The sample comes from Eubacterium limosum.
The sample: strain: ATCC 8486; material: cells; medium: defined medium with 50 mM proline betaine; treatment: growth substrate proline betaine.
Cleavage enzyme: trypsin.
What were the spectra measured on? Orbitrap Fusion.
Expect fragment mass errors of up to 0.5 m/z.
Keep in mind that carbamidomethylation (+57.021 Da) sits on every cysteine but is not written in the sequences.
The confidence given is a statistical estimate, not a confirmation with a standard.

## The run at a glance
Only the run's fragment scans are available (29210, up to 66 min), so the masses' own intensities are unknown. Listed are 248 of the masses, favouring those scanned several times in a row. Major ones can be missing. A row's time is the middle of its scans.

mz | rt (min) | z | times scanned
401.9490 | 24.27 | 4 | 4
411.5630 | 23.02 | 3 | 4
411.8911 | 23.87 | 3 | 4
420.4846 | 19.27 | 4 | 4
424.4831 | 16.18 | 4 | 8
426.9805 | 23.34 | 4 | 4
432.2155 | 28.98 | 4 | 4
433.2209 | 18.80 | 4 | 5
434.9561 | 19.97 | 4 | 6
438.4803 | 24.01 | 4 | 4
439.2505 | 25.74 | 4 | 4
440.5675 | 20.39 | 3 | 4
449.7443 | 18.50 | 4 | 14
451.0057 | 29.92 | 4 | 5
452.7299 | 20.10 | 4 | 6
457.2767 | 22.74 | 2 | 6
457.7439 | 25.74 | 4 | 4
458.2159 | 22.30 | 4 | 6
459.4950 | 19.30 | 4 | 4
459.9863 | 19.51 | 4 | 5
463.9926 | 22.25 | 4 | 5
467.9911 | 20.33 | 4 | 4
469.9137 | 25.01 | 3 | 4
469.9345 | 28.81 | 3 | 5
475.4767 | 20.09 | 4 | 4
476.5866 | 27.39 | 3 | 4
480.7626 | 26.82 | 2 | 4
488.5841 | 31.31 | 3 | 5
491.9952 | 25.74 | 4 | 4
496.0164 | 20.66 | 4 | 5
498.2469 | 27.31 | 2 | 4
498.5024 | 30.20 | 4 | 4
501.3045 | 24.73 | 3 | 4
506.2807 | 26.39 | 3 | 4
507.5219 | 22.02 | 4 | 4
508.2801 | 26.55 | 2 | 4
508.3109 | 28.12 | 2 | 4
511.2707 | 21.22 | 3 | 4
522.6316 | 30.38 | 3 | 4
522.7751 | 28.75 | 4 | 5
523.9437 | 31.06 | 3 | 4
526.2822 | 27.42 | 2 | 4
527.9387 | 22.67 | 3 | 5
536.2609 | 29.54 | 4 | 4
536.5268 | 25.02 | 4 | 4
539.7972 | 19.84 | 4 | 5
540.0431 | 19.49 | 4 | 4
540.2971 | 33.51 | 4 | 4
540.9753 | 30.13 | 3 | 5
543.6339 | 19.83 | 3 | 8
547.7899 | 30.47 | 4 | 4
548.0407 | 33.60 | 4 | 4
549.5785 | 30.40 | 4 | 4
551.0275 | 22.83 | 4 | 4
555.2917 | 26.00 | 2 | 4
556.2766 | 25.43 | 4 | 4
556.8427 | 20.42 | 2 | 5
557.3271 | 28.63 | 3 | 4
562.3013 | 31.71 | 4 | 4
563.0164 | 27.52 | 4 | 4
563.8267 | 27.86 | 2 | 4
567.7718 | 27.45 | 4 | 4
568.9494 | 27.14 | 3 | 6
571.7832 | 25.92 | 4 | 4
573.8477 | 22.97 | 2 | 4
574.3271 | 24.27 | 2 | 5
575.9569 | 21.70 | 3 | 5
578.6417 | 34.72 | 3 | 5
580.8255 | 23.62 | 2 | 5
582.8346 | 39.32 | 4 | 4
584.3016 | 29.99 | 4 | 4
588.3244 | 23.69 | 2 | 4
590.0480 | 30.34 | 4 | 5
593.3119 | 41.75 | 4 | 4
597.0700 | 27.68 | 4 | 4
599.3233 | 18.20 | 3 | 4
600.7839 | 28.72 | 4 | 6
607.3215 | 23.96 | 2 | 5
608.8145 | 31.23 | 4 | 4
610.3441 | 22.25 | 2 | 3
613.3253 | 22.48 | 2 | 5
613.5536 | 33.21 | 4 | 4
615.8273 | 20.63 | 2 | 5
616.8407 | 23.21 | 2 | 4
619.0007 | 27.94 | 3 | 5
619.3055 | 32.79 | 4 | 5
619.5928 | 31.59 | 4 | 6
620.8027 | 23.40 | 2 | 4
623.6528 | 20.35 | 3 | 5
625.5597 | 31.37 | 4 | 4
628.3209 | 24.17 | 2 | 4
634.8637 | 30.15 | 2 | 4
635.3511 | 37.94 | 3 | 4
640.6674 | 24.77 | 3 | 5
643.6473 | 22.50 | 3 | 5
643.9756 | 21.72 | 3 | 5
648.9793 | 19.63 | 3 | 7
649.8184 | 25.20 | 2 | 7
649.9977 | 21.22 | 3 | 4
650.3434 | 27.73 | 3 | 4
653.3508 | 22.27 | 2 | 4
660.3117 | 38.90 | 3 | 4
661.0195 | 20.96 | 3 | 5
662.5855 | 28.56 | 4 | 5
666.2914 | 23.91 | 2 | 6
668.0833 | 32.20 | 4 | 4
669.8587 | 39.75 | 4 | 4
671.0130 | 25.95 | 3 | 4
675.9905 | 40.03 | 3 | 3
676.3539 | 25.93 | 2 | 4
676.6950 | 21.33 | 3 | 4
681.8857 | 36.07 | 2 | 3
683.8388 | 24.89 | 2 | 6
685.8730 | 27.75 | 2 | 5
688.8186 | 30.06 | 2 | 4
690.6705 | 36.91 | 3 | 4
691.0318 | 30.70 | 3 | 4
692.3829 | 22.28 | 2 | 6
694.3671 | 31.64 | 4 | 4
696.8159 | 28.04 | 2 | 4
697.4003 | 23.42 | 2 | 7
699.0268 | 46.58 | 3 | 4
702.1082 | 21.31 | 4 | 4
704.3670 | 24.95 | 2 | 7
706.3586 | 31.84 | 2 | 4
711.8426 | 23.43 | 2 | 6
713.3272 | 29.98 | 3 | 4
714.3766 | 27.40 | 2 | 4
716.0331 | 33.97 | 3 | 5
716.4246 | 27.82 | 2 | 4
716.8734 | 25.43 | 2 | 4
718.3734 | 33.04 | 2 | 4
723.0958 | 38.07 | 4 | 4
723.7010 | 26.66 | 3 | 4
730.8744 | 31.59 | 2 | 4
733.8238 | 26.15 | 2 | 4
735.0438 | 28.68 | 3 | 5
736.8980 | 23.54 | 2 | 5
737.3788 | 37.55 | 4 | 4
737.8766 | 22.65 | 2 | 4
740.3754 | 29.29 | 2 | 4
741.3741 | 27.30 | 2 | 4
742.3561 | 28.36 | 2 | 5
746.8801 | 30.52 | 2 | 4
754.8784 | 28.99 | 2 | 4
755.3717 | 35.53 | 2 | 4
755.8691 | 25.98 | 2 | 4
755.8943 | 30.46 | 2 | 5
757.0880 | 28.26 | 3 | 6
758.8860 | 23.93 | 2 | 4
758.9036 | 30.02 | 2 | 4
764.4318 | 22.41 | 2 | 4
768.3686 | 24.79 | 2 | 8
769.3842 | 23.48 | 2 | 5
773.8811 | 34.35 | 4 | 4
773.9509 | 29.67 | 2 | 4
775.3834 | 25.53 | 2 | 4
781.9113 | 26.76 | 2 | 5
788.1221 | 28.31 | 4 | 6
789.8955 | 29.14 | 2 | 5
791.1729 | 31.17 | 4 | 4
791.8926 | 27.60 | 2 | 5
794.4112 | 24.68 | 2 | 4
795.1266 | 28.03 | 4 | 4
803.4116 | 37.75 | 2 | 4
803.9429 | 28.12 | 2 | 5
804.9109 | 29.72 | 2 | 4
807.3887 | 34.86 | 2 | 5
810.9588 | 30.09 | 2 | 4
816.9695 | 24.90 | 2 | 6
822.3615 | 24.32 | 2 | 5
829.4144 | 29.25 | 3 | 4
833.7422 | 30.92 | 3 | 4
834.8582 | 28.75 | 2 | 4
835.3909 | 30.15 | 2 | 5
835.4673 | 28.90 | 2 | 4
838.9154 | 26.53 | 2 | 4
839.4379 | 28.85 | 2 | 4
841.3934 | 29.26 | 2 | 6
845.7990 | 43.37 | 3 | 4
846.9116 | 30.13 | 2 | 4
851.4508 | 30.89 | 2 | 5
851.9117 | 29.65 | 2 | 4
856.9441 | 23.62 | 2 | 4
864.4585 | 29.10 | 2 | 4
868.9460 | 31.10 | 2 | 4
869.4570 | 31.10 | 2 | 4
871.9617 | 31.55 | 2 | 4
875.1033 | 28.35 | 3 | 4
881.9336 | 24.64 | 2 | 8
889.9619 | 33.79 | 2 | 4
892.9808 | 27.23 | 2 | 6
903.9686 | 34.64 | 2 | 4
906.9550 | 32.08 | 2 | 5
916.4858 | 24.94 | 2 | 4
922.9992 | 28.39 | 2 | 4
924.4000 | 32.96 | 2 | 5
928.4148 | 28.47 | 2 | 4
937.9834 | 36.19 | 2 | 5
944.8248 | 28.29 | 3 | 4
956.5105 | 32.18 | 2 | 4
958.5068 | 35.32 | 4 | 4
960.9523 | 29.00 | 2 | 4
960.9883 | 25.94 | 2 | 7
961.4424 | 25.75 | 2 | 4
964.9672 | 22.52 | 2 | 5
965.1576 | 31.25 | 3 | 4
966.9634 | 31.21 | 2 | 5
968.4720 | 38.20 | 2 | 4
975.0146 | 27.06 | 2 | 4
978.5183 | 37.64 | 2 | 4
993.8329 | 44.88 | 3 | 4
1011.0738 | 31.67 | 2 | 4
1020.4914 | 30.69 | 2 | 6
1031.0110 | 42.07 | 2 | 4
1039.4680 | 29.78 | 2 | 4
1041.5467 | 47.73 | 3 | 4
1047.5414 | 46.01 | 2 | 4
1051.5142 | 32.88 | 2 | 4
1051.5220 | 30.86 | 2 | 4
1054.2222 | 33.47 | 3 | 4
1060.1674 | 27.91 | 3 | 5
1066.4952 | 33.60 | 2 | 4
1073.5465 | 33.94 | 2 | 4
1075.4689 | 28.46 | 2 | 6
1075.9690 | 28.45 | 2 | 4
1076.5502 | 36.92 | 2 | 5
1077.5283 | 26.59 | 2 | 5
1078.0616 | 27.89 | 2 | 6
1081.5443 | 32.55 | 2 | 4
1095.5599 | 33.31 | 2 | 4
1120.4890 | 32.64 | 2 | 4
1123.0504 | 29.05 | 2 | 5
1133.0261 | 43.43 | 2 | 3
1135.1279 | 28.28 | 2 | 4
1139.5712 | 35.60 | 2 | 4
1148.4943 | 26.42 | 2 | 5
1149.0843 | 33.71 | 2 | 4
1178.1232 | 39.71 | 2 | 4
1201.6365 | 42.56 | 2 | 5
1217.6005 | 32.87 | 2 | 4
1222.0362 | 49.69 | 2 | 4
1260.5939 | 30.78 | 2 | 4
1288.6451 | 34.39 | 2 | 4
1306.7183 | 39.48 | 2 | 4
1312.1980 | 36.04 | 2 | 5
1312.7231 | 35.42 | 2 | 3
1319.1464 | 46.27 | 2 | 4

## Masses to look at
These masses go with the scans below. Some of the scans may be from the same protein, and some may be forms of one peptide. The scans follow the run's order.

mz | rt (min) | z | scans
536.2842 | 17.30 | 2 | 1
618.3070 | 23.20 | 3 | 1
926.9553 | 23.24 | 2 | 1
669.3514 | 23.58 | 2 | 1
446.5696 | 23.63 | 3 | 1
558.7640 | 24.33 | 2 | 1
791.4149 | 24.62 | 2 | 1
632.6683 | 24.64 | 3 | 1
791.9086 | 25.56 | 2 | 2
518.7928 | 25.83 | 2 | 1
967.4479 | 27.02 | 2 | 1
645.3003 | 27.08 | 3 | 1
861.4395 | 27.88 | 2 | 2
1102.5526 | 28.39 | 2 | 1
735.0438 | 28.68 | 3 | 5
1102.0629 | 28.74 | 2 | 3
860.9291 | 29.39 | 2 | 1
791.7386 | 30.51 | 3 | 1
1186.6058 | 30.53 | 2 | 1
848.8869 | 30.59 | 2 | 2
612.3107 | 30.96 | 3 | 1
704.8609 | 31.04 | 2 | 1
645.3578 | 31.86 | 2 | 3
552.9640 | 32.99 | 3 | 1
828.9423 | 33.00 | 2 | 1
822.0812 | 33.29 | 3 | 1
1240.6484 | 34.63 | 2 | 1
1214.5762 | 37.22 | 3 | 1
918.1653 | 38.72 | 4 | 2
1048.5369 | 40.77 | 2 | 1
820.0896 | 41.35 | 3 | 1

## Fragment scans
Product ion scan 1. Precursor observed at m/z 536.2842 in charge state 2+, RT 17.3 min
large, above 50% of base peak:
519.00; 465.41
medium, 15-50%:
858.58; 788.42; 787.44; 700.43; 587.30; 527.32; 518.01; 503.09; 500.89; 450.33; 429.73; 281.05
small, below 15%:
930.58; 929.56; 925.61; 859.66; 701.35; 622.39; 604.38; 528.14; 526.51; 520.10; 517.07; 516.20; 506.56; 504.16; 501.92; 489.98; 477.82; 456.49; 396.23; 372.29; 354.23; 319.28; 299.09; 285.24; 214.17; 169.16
Possible identities:
#1 AAAASIHMTAK [99%]
Ions assigned: y9^2+ at 465.41, precursor-H2O^2+ at 527.32, y7 at 787.44, y8 at 858.58, y5 at 587.30, y8^2+ at 429.73, y6 at 700.43, y10^2+ at 500.89, y7 isotope at 788.42, y4 at 450.33, y9 at 929.56, y8 isotope at 859.66, b7 at 622.39, y3 at 319.28, y6 isotope at 701.35, b3 at 214.17, y9 isotope at 930.58, y9-H2O^2+ at 456.49, b5-H2O at 354.23, b10 at 925.61, b7-H2O at 604.38, b5 at 372.29, b4 at 285.24

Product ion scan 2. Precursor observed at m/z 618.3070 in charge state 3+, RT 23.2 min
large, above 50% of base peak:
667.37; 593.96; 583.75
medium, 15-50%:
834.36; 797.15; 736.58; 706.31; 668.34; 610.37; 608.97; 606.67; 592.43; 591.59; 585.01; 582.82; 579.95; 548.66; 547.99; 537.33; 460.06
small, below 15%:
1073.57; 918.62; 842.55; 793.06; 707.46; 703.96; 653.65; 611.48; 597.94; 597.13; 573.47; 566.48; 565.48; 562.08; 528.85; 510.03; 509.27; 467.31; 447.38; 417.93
Possible identities:
#1 FIAAHETTSDLGYSAAAK [90%]
Ions assigned: y7 at 667.37, b11^2+ at 593.96, y16^2+ at 797.15, y6 at 610.37, y7 isotope at 668.34, b10^2+ at 537.33, y5 at 447.38, b13^2+ at 703.96, b10 at 1073.57, y6 isotope at 611.48

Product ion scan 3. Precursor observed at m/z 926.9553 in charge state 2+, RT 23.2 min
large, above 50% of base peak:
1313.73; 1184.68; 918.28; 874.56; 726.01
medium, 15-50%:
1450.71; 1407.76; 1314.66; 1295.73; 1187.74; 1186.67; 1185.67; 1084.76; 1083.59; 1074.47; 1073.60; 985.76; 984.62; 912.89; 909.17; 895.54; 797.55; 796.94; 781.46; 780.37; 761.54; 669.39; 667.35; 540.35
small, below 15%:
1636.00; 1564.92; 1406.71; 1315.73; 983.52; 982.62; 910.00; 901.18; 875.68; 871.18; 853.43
Same neutral mass as scan 2, at another charge and at about the same time. Recurring here: scan 2's b10, y7 and y16^2+.
Possible identities:
#1 FIAAHETTSDLGYSAAAK [99%]
Ions assigned: y12 at 1184.68, y14^2+ at 726.01, y13 at 1313.73, precursor-H2O^2+ at 918.28, y13 isotope at 1314.66, y8 at 780.37, y12 isotope at 1185.67, y9 at 895.54, b10 at 1073.60, b6 at 669.39, y14 at 1450.71, b10 isotope at 1074.47, y16^2+ at 796.94, y15^2+ at 761.54, y11 at 1083.59, y8 isotope at 781.46, b11 at 1186.67, y7 at 667.35, b5 at 540.35, y13-H2O at 1295.73, b11 isotope at 1187.74, y11 isotope at 1084.76, y10 at 982.62, b13 at 1406.71, b15 at 1564.92, b8-H2O at 853.43

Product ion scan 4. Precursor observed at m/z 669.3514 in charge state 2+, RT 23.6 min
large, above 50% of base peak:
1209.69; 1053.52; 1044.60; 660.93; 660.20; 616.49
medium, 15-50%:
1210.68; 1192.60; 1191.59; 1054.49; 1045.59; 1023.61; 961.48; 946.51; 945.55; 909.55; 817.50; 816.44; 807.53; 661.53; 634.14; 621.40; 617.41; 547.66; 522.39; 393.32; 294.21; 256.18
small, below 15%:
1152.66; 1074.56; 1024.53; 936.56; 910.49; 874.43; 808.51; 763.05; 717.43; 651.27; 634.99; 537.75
Possible identities:
#1 KGESESVVEVFK [99%]
Ions assigned: y11 at 1209.69, b10 at 1044.60, precursor-H2O^2+ at 660.20, b9 at 945.55, y11 isotope at 1210.68, y2 at 294.21, b11 at 1191.59, y9 at 1023.61, b10 isotope at 1045.59, y7 at 807.53, b8 at 816.44, y3 at 393.32, b9 isotope at 946.51, y4 at 522.39, y5 at 621.40, b7 at 717.43, y10 at 1152.66, y7 isotope at 808.51, y8 at 936.56, y9 isotope at 1024.53

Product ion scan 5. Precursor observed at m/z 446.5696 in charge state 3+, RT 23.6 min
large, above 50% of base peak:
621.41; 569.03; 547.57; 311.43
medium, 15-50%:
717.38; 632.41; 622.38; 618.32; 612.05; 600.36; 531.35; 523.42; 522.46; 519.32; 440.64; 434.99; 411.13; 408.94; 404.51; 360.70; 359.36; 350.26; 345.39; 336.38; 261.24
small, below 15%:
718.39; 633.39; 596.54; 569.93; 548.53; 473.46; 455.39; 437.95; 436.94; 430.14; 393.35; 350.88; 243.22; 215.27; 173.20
Same neutral mass as scan 4, in a different charge state and at about the same time. Shared peaks include scan 4's b7, y3, y4 and y5.
Possible identities:
#1 KGESESVVEVFK [99%]
Ions assigned: y5 at 621.41, y5^2+ at 311.43, y4 at 522.46, b7-H2O^2+ at 350.26, y5 isotope at 622.38, b7^2+ at 359.36, b7 at 717.38, y7^2+ at 404.51, b8^2+ at 408.94, b6 at 618.32, b5 at 531.35, precursor-H2O^3+ at 440.64, y6^2+ at 360.70, y4 isotope at 523.42, y3 at 393.35, b9^2+ at 473.46, b7 isotope at 718.39, b11^2+ or y11-H2O^2+ at 596.54

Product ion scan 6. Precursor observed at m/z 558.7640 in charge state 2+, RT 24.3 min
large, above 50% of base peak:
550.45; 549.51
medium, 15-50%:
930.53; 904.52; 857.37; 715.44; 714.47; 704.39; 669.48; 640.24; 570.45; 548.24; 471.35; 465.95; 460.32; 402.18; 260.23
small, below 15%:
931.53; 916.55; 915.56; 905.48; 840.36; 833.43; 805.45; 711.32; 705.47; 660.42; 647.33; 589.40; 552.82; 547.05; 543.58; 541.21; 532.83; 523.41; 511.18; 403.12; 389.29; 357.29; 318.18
Possible identities:
#1 WPEDEAELK [99%]
Ions assigned: precursor-H2O^2+ at 549.51, y8 at 930.53, y6 at 704.39, y2 at 260.23, y8^2+ at 465.95, y4 at 460.32, b7 at 857.37, y7 at 833.43, y8 isotope at 931.53, y5 at 589.40, y6 isotope at 705.47, y3 at 389.29

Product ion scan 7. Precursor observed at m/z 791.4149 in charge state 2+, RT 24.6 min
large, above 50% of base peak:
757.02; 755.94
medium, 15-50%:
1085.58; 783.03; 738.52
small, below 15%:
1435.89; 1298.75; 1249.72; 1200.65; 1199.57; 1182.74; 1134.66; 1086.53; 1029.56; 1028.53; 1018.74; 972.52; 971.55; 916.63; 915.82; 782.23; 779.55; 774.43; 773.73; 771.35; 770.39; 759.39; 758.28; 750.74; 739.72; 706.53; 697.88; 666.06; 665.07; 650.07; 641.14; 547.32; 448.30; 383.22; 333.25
Possible identities:
#1 GIIVNGGPNNVVDGEK [99%]
Ions assigned: y11 at 1085.58, y12 at 1199.57, y14^2+ at 706.53, y13^2+ at 650.07, y9 at 971.55, y10 at 1028.53, y12 isotope at 1200.65, y9 isotope at 972.52, y5 at 547.32, y11 isotope at 1086.53, y4 at 448.30, b15 at 1435.89, y3 at 333.25, b4 at 383.22, b13 at 1249.72, b12 at 1134.66, y10 isotope at 1029.56, y13 at 1298.75

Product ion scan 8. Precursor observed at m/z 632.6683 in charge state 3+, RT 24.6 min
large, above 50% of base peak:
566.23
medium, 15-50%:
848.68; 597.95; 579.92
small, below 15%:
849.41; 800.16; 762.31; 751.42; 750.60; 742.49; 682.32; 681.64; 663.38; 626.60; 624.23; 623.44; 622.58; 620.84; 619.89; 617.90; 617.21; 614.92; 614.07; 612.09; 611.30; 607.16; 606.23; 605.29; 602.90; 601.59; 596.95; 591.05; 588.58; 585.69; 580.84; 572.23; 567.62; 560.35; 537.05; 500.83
Possible identities:
#1 SLPVHRPVTMDGNAVFR [90%]
Ions assigned: y15^3+ at 566.23, y15^2+ at 848.68, y13^2+ at 750.60, y5 at 606.23, y14^2+ at 800.16, y5 isotope at 607.16

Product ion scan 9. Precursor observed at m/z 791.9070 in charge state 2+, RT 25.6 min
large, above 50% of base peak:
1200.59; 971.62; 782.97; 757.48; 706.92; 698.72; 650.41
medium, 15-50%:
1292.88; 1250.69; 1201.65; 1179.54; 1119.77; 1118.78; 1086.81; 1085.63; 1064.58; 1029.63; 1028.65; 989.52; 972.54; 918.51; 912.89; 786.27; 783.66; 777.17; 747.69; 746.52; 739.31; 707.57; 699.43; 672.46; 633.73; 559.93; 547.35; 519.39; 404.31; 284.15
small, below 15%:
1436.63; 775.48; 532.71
Compared with scan 7, the neutral mass is about 0.98 Da heavier. Shared peaks include scan 7's y5, y9, y10, y11, y13^2+ and y14^2+.
Possible identities:
#1 GIIVN[Deamidated]GGPNNVVDGEK [95%]
Ions assigned: y13^2+ at 650.41, y12 at 1200.59, precursor-H2O^2+ at 782.97, y9 at 971.62, y14^2+ at 706.92, y12 isotope at 1201.65, y11 at 1085.63, b13 at 1250.69, y9 isotope at 972.54, y5 at 547.35, b3 at 284.15, y11 isotope at 1086.81, y10 at 1028.65, y10 isotope at 1029.63, b15 at 1436.63

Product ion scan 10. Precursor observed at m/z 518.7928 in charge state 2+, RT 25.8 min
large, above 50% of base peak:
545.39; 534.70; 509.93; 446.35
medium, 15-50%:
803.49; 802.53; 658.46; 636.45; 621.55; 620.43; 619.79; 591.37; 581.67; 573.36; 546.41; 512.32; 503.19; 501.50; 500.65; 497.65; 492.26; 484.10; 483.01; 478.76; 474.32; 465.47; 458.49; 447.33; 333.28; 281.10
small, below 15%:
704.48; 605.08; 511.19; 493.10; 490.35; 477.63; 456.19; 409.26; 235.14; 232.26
Possible identities:
#1 FSGSLVITGR [99%]
Ions assigned: precursor-H2O^2+ at 509.93, y4 at 446.35, y5 at 545.39, y8 at 802.53, b5 at 492.26, b6 at 591.37, y3 at 333.28, y6 at 658.46, y5 isotope at 546.41, y8 isotope at 803.49, b6-H2O at 573.36, b5-H2O at 474.32, y4 isotope at 447.33, b7 at 704.48, b2 at 235.14, y2 at 232.26, b5 isotope at 493.10

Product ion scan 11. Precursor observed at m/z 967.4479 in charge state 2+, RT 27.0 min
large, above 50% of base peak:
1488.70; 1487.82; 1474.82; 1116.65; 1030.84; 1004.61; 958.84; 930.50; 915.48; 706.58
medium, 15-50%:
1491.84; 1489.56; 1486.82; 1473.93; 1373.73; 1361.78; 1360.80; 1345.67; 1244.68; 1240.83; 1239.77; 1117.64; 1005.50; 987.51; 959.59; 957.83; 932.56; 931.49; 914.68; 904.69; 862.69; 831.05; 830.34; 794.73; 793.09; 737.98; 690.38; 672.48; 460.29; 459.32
Possible identities:
#1 CADTLEKWPEDEAELK [99%]
Ions assigned: y9 at 1116.65, y8 at 930.50, y12 isotope at 1487.82, b12 at 1474.82, b8 at 1004.61, precursor-H2O^2+ at 958.84, y12 at 1486.82, y10 at 1244.68, y11 at 1373.73, y13^2+ at 794.73, y8 isotope at 931.49, b12^2+ at 737.98, y9 isotope at 1117.64, b8 isotope at 1005.50, b6-H2O at 672.48, b11 at 1345.67, b6 at 690.38, b8-NH3 at 987.51

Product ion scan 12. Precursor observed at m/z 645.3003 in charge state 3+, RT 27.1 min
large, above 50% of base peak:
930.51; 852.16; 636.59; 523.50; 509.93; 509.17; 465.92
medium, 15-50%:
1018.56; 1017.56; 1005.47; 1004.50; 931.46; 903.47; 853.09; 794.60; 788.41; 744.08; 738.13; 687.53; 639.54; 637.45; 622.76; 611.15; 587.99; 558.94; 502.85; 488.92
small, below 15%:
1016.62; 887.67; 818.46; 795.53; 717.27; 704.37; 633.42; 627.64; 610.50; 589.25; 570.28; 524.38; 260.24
The same neutral mass as scan 11, in a different charge state and at about the same time. Shared peaks include scan 11's b8, b12^2+, y8 and y13^2+.
Possible identities:
#1 CADTLEKWPEDEAELK [99%]
Ions assigned: y14^2+ at 852.16, y8^2+ at 465.92, y8 at 930.51, b8^2+ at 502.85, precursor-H2O^3+ at 639.54, b12^2+ at 738.13, b8 at 1004.50, y11^2+ at 687.53, y9^2+ at 558.94, y13^2+ at 794.60, y12^2+ at 744.08, y8 isotope at 931.46, b8 isotope at 1005.47, y10^2+ at 622.76, b7 at 818.46, y5 at 589.25, y6 at 704.37, y15^2+ at 887.67, y2 at 260.24

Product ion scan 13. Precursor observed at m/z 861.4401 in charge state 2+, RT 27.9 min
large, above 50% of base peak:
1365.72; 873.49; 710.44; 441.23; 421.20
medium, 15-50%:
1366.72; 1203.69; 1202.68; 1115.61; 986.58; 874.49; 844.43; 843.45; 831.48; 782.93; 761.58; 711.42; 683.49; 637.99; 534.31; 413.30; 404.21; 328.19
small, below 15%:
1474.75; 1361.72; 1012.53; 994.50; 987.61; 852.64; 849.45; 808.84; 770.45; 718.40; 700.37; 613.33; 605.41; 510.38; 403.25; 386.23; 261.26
Possible identities:
#1 SLGVYSEIYPHDITK [99%]
Ions assigned: y6 at 710.44, y7 at 873.49, y11 at 1365.72, y10 at 1202.68, y8 at 986.58, y13^2+ at 761.58, y11 isotope at 1366.72, b8-H2O at 831.48, y6 isotope at 711.42, y11^2+ at 683.49, y10 isotope at 1203.69, y7 isotope at 874.49, y9 at 1115.61, b9 at 1012.53, b7-H2O at 718.40, b9-H2O at 994.50, b8 at 849.45, precursor-H2O^2+ at 852.64, y8 isotope at 987.61, b13 at 1474.75, y5 at 613.33, b12 at 1361.72

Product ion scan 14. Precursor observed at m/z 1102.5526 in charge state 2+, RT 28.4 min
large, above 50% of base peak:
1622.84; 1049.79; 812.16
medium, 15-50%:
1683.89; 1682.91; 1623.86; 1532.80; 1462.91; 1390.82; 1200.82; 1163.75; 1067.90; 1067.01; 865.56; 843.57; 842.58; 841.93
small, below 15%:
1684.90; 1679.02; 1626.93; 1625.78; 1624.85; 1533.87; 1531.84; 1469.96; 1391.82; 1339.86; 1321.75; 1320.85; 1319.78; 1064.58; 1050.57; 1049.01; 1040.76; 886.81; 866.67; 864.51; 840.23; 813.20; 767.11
Possible identities:
#1 GVQ[Deamidated]ISGEAAAGVVAERPEMFGK [30%]
#2 GVQISGEAAAGVVAERPEMFGK picked at isotope +1 [5%]
#3 something unlisted [65%]
Ions assigned for the first candidate: y15 at 1532.80, y10 at 1163.75, y13 at 1390.82, y9 at 1064.58, y12 isotope at 1320.85, y12 at 1319.78, y13 isotope at 1391.82, y15 isotope at 1533.87, y15^2+ at 767.11, y7 at 864.51

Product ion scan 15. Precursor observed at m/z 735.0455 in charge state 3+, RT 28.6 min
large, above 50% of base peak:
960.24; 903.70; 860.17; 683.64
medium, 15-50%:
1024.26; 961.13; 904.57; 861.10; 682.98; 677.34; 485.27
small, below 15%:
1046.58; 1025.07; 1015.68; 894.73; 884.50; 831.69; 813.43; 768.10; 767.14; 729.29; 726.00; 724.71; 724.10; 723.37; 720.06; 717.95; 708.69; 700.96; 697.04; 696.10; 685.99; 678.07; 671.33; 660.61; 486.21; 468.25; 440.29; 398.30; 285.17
Possible identities:
#1 GVQISGEAAAGVVAERPEMFGK [90%]
Ions assigned: y18^2+ at 903.70, y17^2+ at 860.17, y19^2+ at 960.24, y20^3+ at 682.98, y20^2+ at 1024.26, b5 at 485.27, b3 at 285.17, y12^2+ at 660.61, y15^2+ at 767.14, y16^2+ at 831.69, y13^2+ at 696.10, b4 at 398.30, precursor-H2O^3+ at 729.29, b5 isotope at 486.21, b10 at 884.50, b7 at 671.33, y9-H2O at 1046.58, b5-NH3 at 468.25, b9 at 813.43

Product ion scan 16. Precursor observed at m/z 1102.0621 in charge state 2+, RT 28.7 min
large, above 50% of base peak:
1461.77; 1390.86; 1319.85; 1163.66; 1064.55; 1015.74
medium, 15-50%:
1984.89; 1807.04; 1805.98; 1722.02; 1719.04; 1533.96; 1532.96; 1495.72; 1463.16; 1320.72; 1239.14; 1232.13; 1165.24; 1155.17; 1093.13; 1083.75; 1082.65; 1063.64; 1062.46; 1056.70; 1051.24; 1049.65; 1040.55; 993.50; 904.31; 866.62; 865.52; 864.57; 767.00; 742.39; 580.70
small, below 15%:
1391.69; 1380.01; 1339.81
Possible identities:
#1 GVQISGEAAAGVVAERPEMFGK [99%]
Ions assigned: y12 at 1319.85, y9 at 1064.55, y10 at 1163.66, y13 at 1390.86, y14 at 1461.77, b16 at 1495.72, y7 at 864.57, y15 isotope at 1533.96, b12 at 1040.55, y15 at 1532.96, y12 isotope at 1320.72, precursor-H2O^2+ at 1093.13, b10-H2O at 866.62, y7 isotope at 865.52, b18 at 1722.02, y17 at 1719.04, y8 at 993.50, y15^2+ at 767.00, b8 at 742.39, y18 at 1805.98, y13 isotope at 1391.69, b15 at 1339.81

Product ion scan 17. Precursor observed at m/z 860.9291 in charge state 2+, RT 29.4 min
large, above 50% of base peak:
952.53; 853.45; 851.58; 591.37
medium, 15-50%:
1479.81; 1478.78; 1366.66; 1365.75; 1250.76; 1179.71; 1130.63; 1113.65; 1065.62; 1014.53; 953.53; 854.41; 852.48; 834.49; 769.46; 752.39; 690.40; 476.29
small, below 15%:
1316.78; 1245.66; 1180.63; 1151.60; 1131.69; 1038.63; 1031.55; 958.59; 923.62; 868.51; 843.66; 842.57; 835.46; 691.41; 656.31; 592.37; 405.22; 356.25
Possible identities:
#1 NQLDANLVYVDATER [99%]
Ions assigned: y7 at 853.45, y8 at 952.53, y5 at 591.37, y6 at 690.40, y7 isotope at 854.41, b7 at 769.46, b7-NH3 at 752.39, y13 at 1478.78, y12 at 1365.75, y10 at 1179.71, b10 at 1130.63, y8 isotope at 953.53, y9 at 1065.62, y11 at 1250.76, b9-NH3 at 1014.53, b10-NH3 at 1113.65, y4 at 476.29, y12 isotope at 1366.66, y13 isotope at 1479.81, y10 isotope at 1180.63, b8 at 868.51, y5 isotope at 592.37, b11 at 1245.66, y6 isotope at 691.41, b6 at 656.31, b10 isotope at 1131.69, b9 at 1031.55, y3 at 405.22, b12 at 1316.78, b3 at 356.25

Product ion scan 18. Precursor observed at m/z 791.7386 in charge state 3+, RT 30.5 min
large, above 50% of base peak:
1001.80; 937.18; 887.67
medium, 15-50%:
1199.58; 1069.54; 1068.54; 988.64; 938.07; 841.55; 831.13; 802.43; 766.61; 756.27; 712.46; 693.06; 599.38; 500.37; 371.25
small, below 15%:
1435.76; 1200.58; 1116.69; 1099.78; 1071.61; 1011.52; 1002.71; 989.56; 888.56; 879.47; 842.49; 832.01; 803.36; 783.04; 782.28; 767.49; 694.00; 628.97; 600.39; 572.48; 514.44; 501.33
Possible identities:
#1 SHHNVGGLPEDLQFELVEPVR picked at isotope +1 [99%]
Ions assigned: b17^2+ at 937.18, b18^2+ at 1001.80, b16^2+ at 887.67, y4 at 500.37, b13^2+ at 693.06, b14^2+ at 766.61, b15^2+ at 831.13, y5 at 599.38, y3 at 371.25, y8 at 988.64, b8 at 802.43, y7 at 841.55, y6 at 712.46, b12^2+ at 628.97, b11^2+ at 572.48, y8 isotope at 989.56, b20^2+ at 1099.78, y5 isotope at 600.39, y4 isotope at 501.33, y9 at 1116.69, b10-NH3 at 1011.52, b8 isotope at 803.36

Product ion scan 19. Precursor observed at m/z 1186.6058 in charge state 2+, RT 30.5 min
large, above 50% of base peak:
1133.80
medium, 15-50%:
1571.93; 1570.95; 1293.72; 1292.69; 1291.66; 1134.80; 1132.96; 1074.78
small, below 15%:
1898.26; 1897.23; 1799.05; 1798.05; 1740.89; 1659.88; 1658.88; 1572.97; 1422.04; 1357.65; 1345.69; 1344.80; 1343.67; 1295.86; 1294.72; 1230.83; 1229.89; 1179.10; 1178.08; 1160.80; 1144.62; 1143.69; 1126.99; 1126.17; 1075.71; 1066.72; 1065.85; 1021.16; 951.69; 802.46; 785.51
Possible identities:
#1 SHHNVGGLPEDLQFELVEPVR [90%]
Ions assigned: y13 isotope at 1571.93, y13 at 1570.95, y19^2+ at 1074.78, y10 at 1229.89, y16 at 1798.05, b8 at 802.46, y16 isotope at 1799.05, b11 at 1143.69, y19-H2O^2+ at 1065.85, y10 isotope at 1230.83, y11 at 1344.80, b8-NH3 at 785.51, y11 isotope at 1345.69, b11 isotope at 1144.62

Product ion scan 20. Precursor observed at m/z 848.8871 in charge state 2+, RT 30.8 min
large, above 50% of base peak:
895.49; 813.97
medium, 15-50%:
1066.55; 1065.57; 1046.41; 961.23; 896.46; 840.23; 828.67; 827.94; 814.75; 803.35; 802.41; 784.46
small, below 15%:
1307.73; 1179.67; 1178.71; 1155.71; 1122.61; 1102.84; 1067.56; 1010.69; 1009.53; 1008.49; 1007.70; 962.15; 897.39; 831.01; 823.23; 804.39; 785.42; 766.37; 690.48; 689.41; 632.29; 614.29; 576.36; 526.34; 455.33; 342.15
Possible identities:
#1 ACGTELGLPDDMVYR [90%]
Ions assigned: y7 at 895.49, y7 isotope at 896.46, b8 at 802.41, y9 at 1065.57, b8-H2O at 784.46, y9 isotope at 1066.55, precursor-H2O^2+ at 840.23, b8 isotope at 803.35, y8 at 1008.49, b8-H2O isotope at 785.42, y10 at 1178.71, b6-H2O at 614.29, b7 at 689.41, b6 at 632.29, y8 isotope at 1009.53, y10 isotope at 1179.67, y11 at 1307.73

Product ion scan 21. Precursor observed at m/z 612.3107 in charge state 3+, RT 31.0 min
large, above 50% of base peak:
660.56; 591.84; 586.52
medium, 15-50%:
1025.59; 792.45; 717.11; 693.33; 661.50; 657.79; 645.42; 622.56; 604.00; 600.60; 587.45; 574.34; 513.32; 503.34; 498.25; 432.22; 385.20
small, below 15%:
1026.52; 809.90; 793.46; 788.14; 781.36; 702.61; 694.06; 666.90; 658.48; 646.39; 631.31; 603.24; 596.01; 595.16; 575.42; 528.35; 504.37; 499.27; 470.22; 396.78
Possible identities:
#1 ESDAILREEFAAAGLDK [99%]
Ions assigned: y12^2+ at 660.56, y7 at 645.42, y6 at 574.34, b11-H2O^2+ at 622.56, b5-H2O at 498.25, y11^2+ at 604.00, y8 at 792.45, y5 at 503.34, b12-H2O^2+ at 657.79, y4 at 432.22, b4-H2O at 385.20, b13-H2O^2+ at 693.33, b9-H2O^2+ at 513.32, y13^2+ at 717.11, y6 isotope at 575.42, y7 isotope at 646.39, b12^2+ at 666.90, y8^2+ at 396.78, y8 isotope at 793.46, b5-H2O isotope at 499.27, y5 isotope at 504.37, b13^2+ at 702.61, y15^2+ at 809.90, b11^2+ at 631.31

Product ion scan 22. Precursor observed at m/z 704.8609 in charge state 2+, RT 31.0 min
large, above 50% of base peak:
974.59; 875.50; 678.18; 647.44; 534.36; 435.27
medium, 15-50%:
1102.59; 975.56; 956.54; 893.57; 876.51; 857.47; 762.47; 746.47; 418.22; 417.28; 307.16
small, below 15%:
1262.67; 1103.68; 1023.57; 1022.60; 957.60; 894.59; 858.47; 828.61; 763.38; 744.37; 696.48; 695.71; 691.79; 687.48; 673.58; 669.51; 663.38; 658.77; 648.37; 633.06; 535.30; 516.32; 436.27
Possible identities:
#1 GSLEEFVLVQCK [99%]
Ions assigned: b9 at 974.59, y4 at 534.36, y3 at 435.27, b8 at 875.50, y5 at 647.44, b9 isotope at 975.56, b7 at 762.47, y3-H2O at 417.28, b9-H2O at 956.54, y7 at 893.57, y6 at 746.47, y2 at 307.16, b8-H2O at 857.47, b10 at 1102.59, y8 at 1022.60, y5 isotope at 648.37, y4 isotope at 535.30, b6 at 663.38, b7 isotope at 763.38, b7-H2O at 744.37, b11 at 1262.67, y10^2+ at 633.06, b9-H2O isotope at 957.60, b5 at 516.32, b10 isotope at 1103.68, y8 isotope at 1023.57, y3 isotope at 436.27, y7 isotope at 894.59

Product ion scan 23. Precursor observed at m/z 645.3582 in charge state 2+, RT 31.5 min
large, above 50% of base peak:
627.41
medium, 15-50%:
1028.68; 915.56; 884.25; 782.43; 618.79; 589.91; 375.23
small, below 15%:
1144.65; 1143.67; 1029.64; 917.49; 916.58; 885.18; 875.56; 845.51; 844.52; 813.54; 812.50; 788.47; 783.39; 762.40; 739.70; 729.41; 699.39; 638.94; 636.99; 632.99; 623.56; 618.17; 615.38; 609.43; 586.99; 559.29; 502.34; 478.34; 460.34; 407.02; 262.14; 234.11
Possible identities:
#1 NFIADQVELIK [99%]
Ions assigned: y8 at 915.56, y9 at 1028.68, b3 at 375.23, y8 isotope at 916.58, b10 at 1143.67, y9 isotope at 1029.64, y7 at 844.52, y4 at 502.34, b2 at 262.14, a2 at 234.11, b10 isotope at 1144.65, y6 at 729.41, b7 at 788.47, b8 at 917.49, y7 isotope at 845.51

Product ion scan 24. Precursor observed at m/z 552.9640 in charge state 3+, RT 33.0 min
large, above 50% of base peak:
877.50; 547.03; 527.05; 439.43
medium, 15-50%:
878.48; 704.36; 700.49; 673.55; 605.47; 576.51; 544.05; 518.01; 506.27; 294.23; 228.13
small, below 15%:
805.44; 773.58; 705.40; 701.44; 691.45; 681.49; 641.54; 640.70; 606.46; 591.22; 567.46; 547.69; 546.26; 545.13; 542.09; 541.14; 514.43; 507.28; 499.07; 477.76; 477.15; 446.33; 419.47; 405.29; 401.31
Possible identities:
#1 KVWQYFTVVPDFK [99%]
Ions assigned: precursor-H2O^3+ at 547.03, b8^2+ at 527.05, b9^2+ at 576.51, y5 at 605.47, y4 at 506.27, b2 at 228.13, b8-H2O^2+ at 518.01, b11-H2O^2+ at 673.55, y6 at 704.36, y2 at 294.23, y7 at 805.44, b7^2+ or y8^2+ at 477.15, y5 isotope at 606.46, y4 isotope at 507.28, b9-H2O^2+ at 567.46

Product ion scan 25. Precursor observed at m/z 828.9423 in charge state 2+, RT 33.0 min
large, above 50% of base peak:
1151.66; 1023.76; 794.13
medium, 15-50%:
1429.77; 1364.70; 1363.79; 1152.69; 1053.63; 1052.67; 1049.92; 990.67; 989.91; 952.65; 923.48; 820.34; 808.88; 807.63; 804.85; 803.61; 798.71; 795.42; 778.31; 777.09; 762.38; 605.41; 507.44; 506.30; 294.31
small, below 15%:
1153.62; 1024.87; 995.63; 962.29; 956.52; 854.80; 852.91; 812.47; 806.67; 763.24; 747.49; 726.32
Same neutral mass as scan 24, in a different charge state and at about the same time. Shared peaks include scan 24's y2, y4 and y5.
Possible identities:
#1 KVWQYFTVVPDFK [99%]
Ions assigned: b9 at 1151.66, y4 at 506.30, b9 isotope at 1152.69, y5 at 605.41, y2 at 294.31, y11 at 1429.77, b11 at 1363.79, b8 at 1052.67, y8 at 952.65

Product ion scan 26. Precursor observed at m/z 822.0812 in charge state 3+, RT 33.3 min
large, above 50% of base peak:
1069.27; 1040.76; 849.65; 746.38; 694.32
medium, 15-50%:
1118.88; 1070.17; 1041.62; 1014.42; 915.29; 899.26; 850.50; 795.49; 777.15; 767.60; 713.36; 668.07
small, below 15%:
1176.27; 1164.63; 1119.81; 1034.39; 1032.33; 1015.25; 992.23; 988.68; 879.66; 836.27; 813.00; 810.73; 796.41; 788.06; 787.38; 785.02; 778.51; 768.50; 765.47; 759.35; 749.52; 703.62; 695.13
Possible identities:
#1 IDVGPWVYEAGCPVLAVDHAPAK [90%]
Ions assigned: y16^2+ at 849.65, y21^3+ at 746.38, y20^2+ at 1069.27, y19^2+ at 1040.76, y19^3+ or y14-H2O^2+ at 694.32, y21^2+ at 1118.88, b7 or y15^2+ at 767.60, y17^2+ at 899.26, y20^3+ at 713.36, y13^2+ at 668.07, y22^2+ at 1176.27, y14^2+ at 703.62, b7-H2O at 749.52, y18^2+ at 992.23

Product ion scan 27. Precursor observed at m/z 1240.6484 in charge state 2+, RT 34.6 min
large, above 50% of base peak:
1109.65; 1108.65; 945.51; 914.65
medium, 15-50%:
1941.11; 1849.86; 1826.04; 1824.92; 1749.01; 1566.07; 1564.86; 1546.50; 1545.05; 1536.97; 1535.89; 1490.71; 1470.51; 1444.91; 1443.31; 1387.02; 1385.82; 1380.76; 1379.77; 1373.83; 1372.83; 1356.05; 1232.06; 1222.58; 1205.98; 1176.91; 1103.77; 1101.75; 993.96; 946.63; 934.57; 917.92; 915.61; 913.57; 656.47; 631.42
Possible identities:
#1 KLEGIDFLGQGTIYPDIVESGTK [90%]
Ions assigned: y10 at 1108.65, y10 isotope at 1109.65, y9 at 945.51, y13 at 1379.77, b10 at 1101.75, b14 at 1535.89, y15 at 1564.86, b13 at 1372.83, b14 isotope at 1536.97, b13 isotope at 1373.83, y13 isotope at 1380.76, y17 at 1824.92, precursor-H2O^2+ at 1232.06, b6 at 656.47, y17 isotope at 1826.04, y22^2+ at 1176.91

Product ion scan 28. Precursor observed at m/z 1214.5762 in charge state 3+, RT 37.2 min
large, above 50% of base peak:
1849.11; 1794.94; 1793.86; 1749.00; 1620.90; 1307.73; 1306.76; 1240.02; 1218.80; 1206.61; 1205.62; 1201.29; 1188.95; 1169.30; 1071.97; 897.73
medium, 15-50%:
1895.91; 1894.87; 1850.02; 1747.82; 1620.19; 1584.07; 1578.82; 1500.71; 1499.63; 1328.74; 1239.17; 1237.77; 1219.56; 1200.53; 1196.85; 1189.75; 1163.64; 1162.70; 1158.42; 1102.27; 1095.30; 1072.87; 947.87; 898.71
Possible identities:
#1 SGLKPEDIDCIVTATFTPENFTPSCACLIQEK [90%]
Ions assigned: y10 at 1205.62, y15 isotope at 1794.94, y15 at 1793.86, y18^2+ at 1071.97, y10 isotope at 1206.61, b17 at 1849.11, y11 at 1306.76, b16 at 1747.82, b29^2+ at 1620.19, y16 isotope at 1895.91, b20^2+ at 1095.30, b17 isotope at 1850.02, b14 isotope at 1500.71, y20^2+ at 1158.42, y16 at 1894.87, y16^2+ at 947.87, b14 at 1499.63

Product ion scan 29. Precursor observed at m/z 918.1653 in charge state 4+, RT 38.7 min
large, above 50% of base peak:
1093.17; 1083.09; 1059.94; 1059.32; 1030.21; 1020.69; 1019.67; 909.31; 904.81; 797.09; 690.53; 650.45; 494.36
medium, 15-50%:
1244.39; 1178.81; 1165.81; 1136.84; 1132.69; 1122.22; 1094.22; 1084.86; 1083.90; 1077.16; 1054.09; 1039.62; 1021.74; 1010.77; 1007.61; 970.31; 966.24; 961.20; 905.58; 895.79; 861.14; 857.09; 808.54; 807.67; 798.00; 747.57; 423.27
Possible identities: none found

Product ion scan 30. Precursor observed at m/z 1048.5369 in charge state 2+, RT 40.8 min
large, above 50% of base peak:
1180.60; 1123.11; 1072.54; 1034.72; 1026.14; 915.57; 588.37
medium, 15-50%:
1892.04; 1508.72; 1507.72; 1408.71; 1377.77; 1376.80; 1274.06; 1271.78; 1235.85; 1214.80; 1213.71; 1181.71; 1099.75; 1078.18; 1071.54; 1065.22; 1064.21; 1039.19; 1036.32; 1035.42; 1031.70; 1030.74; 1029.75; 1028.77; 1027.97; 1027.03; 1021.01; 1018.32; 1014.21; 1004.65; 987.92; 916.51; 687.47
Possible identities: no confident match

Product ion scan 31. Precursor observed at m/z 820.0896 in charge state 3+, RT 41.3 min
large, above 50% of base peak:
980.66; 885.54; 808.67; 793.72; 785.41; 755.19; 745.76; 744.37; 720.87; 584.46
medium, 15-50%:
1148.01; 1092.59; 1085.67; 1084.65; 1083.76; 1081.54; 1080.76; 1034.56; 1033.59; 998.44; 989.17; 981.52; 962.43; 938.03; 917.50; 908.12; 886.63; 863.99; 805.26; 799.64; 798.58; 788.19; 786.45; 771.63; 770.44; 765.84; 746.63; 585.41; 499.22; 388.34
Possible identities:
#1 AINTVDAMTATIEEIDWPVLQK [90%]
Ions assigned: y5 at 584.46, y17^2+ at 980.66, y7 at 885.54, b17^2+ at 938.03, b20^2+ at 1092.59, b20-H2O^2+ at 1083.76, y6 at 770.44, y7 isotope at 886.63, y5 isotope at 585.41, b9 at 917.50, b21-H2O^2+ or b21-NH3^2+ at 1148.01, y19^2+ at 1080.76, b5 at 499.22, y8 at 998.44, y3 at 388.34

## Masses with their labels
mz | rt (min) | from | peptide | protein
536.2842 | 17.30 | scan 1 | AAAASIHMTAK | Permease (A0A0U3FW37)
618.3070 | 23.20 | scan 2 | FIAAHETTSDLGYSAAAK | fabH
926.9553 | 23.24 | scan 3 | FIAAHETTSDLGYSAAAK | fabH
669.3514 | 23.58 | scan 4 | KGESESVVEVFK | GMP synthase (glutamine-hydrolyzing) (A0AAC9QSR4)
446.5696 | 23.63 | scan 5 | KGESESVVEVFK | GMP synthase (glutamine-hydrolyzing) (A0AAC9QSR4)
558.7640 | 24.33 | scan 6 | WPEDEAELK | GMP synthase (glutamine-hydrolyzing) (A0AAC9QSR4)
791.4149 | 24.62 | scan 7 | GIIVNGGPNNVVDGEK | GMP synthase (glutamine-hydrolyzing) (A0AAC9QSR4)
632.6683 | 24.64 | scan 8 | SLPVHRPVTMDGNAVFR | fabH
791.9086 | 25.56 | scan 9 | GIIVN[Deamidated]GGPNNVVDGEK | GMP synthase (glutamine-hydrolyzing) (A0AAC9QSR4)
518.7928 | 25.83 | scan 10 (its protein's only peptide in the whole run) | FSGSLVITGR | BMC domain-containing protein (A0ABT5UQT8) (rests on one peptide)
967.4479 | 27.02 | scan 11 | CADTLEKWPEDEAELK | GMP synthase (glutamine-hydrolyzing) (A0AAC9QSR4)
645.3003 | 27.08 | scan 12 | CADTLEKWPEDEAELK | GMP synthase (glutamine-hydrolyzing) (A0AAC9QSR4)
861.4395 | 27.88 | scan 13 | SLGVYSEIYPHDITK | GMP synthase (glutamine-hydrolyzing) (A0AAC9QSR4)
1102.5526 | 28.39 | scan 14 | GVQ[Deamidated]ISGEAAAGVVAERPEMFGK (only a guess) | Permease (A0A0U3FW37), if the peptide is right
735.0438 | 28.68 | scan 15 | GVQISGEAAAGVVAERPEMFGK | Permease (A0A0U3FW37)
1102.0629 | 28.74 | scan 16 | GVQISGEAAAGVVAERPEMFGK | Permease (A0A0U3FW37)
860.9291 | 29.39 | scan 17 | NQLDANLVYVDATER | GMP synthase (glutamine-hydrolyzing) (A0AAC9QSR4)
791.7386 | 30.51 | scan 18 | SHHNVGGLPEDLQFELVEPVR picked at isotope +1 | GMP synthase (glutamine-hydrolyzing) (A0AAC9QSR4)
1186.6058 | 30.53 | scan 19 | SHHNVGGLPEDLQFELVEPVR | GMP synthase (glutamine-hydrolyzing) (A0AAC9QSR4)
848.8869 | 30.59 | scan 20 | ACGTELGLPDDMVYR | GMP synthase (glutamine-hydrolyzing) (A0AAC9QSR4)
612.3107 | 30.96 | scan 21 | ESDAILREEFAAAGLDK | GMP synthase (glutamine-hydrolyzing) (A0AAC9QSR4)
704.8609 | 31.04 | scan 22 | GSLEEFVLVQCK | GMP synthase (glutamine-hydrolyzing) (A0AAC9QSR4)
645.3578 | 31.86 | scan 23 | NFIADQVELIK | GMP synthase (glutamine-hydrolyzing) (A0AAC9QSR4)
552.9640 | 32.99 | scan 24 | KVWQYFTVVPDFK | GMP synthase (glutamine-hydrolyzing) (A0AAC9QSR4)
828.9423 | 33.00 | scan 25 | KVWQYFTVVPDFK | GMP synthase (glutamine-hydrolyzing) (A0AAC9QSR4)
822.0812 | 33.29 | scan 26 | IDVGPWVYEAGCPVLAVDHAPAK | GMP synthase (glutamine-hydrolyzing) (A0AAC9QSR4)
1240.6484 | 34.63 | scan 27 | KLEGIDFLGQGTIYPDIVESGTK | GMP synthase (glutamine-hydrolyzing) (A0AAC9QSR4)
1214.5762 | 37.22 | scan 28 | SGLKPEDIDCIVTATFTPENFTPSCACLIQEK | fabH
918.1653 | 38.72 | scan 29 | unknown | -
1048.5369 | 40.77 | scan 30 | unknown | -
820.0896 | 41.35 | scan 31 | AINTVDAMTATIEEIDWPVLQK | GMP synthase (glutamine-hydrolyzing) (A0AAC9QSR4)

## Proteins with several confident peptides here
- Scans 1, 15 and 16: 2 peptides of Permease (B2M23_17650, A0A0U3FW37). These scans cover residues 26-47 and 112-122 of its 157 residues. Scan 14 may belong here too.
- Scans 2, 3, 8 and 28: 3 peptides of Beta-ketoacyl-[acyl-carrier-protein] synthase III (fabH, A0AAC9QW30). These scans cover residues 43-60, 65-96 and 193-209 of its 312 residues.
- Scans 4, 5, 6, 7, 9, 11, 12, 13, 17, 18, 19, 20, 21, 22, 23, 24, 25, 26, 27 and 31: 15 peptides of GMP synthase (glutamine-hydrolyzing) (B2M23_05110, A0AAC9QSR4). These scans cover residues 25-39, 50-116, 125-135, 180-206, 238-260, 267-287, 296-310, 336-365 and 384-405 of its 435 residues.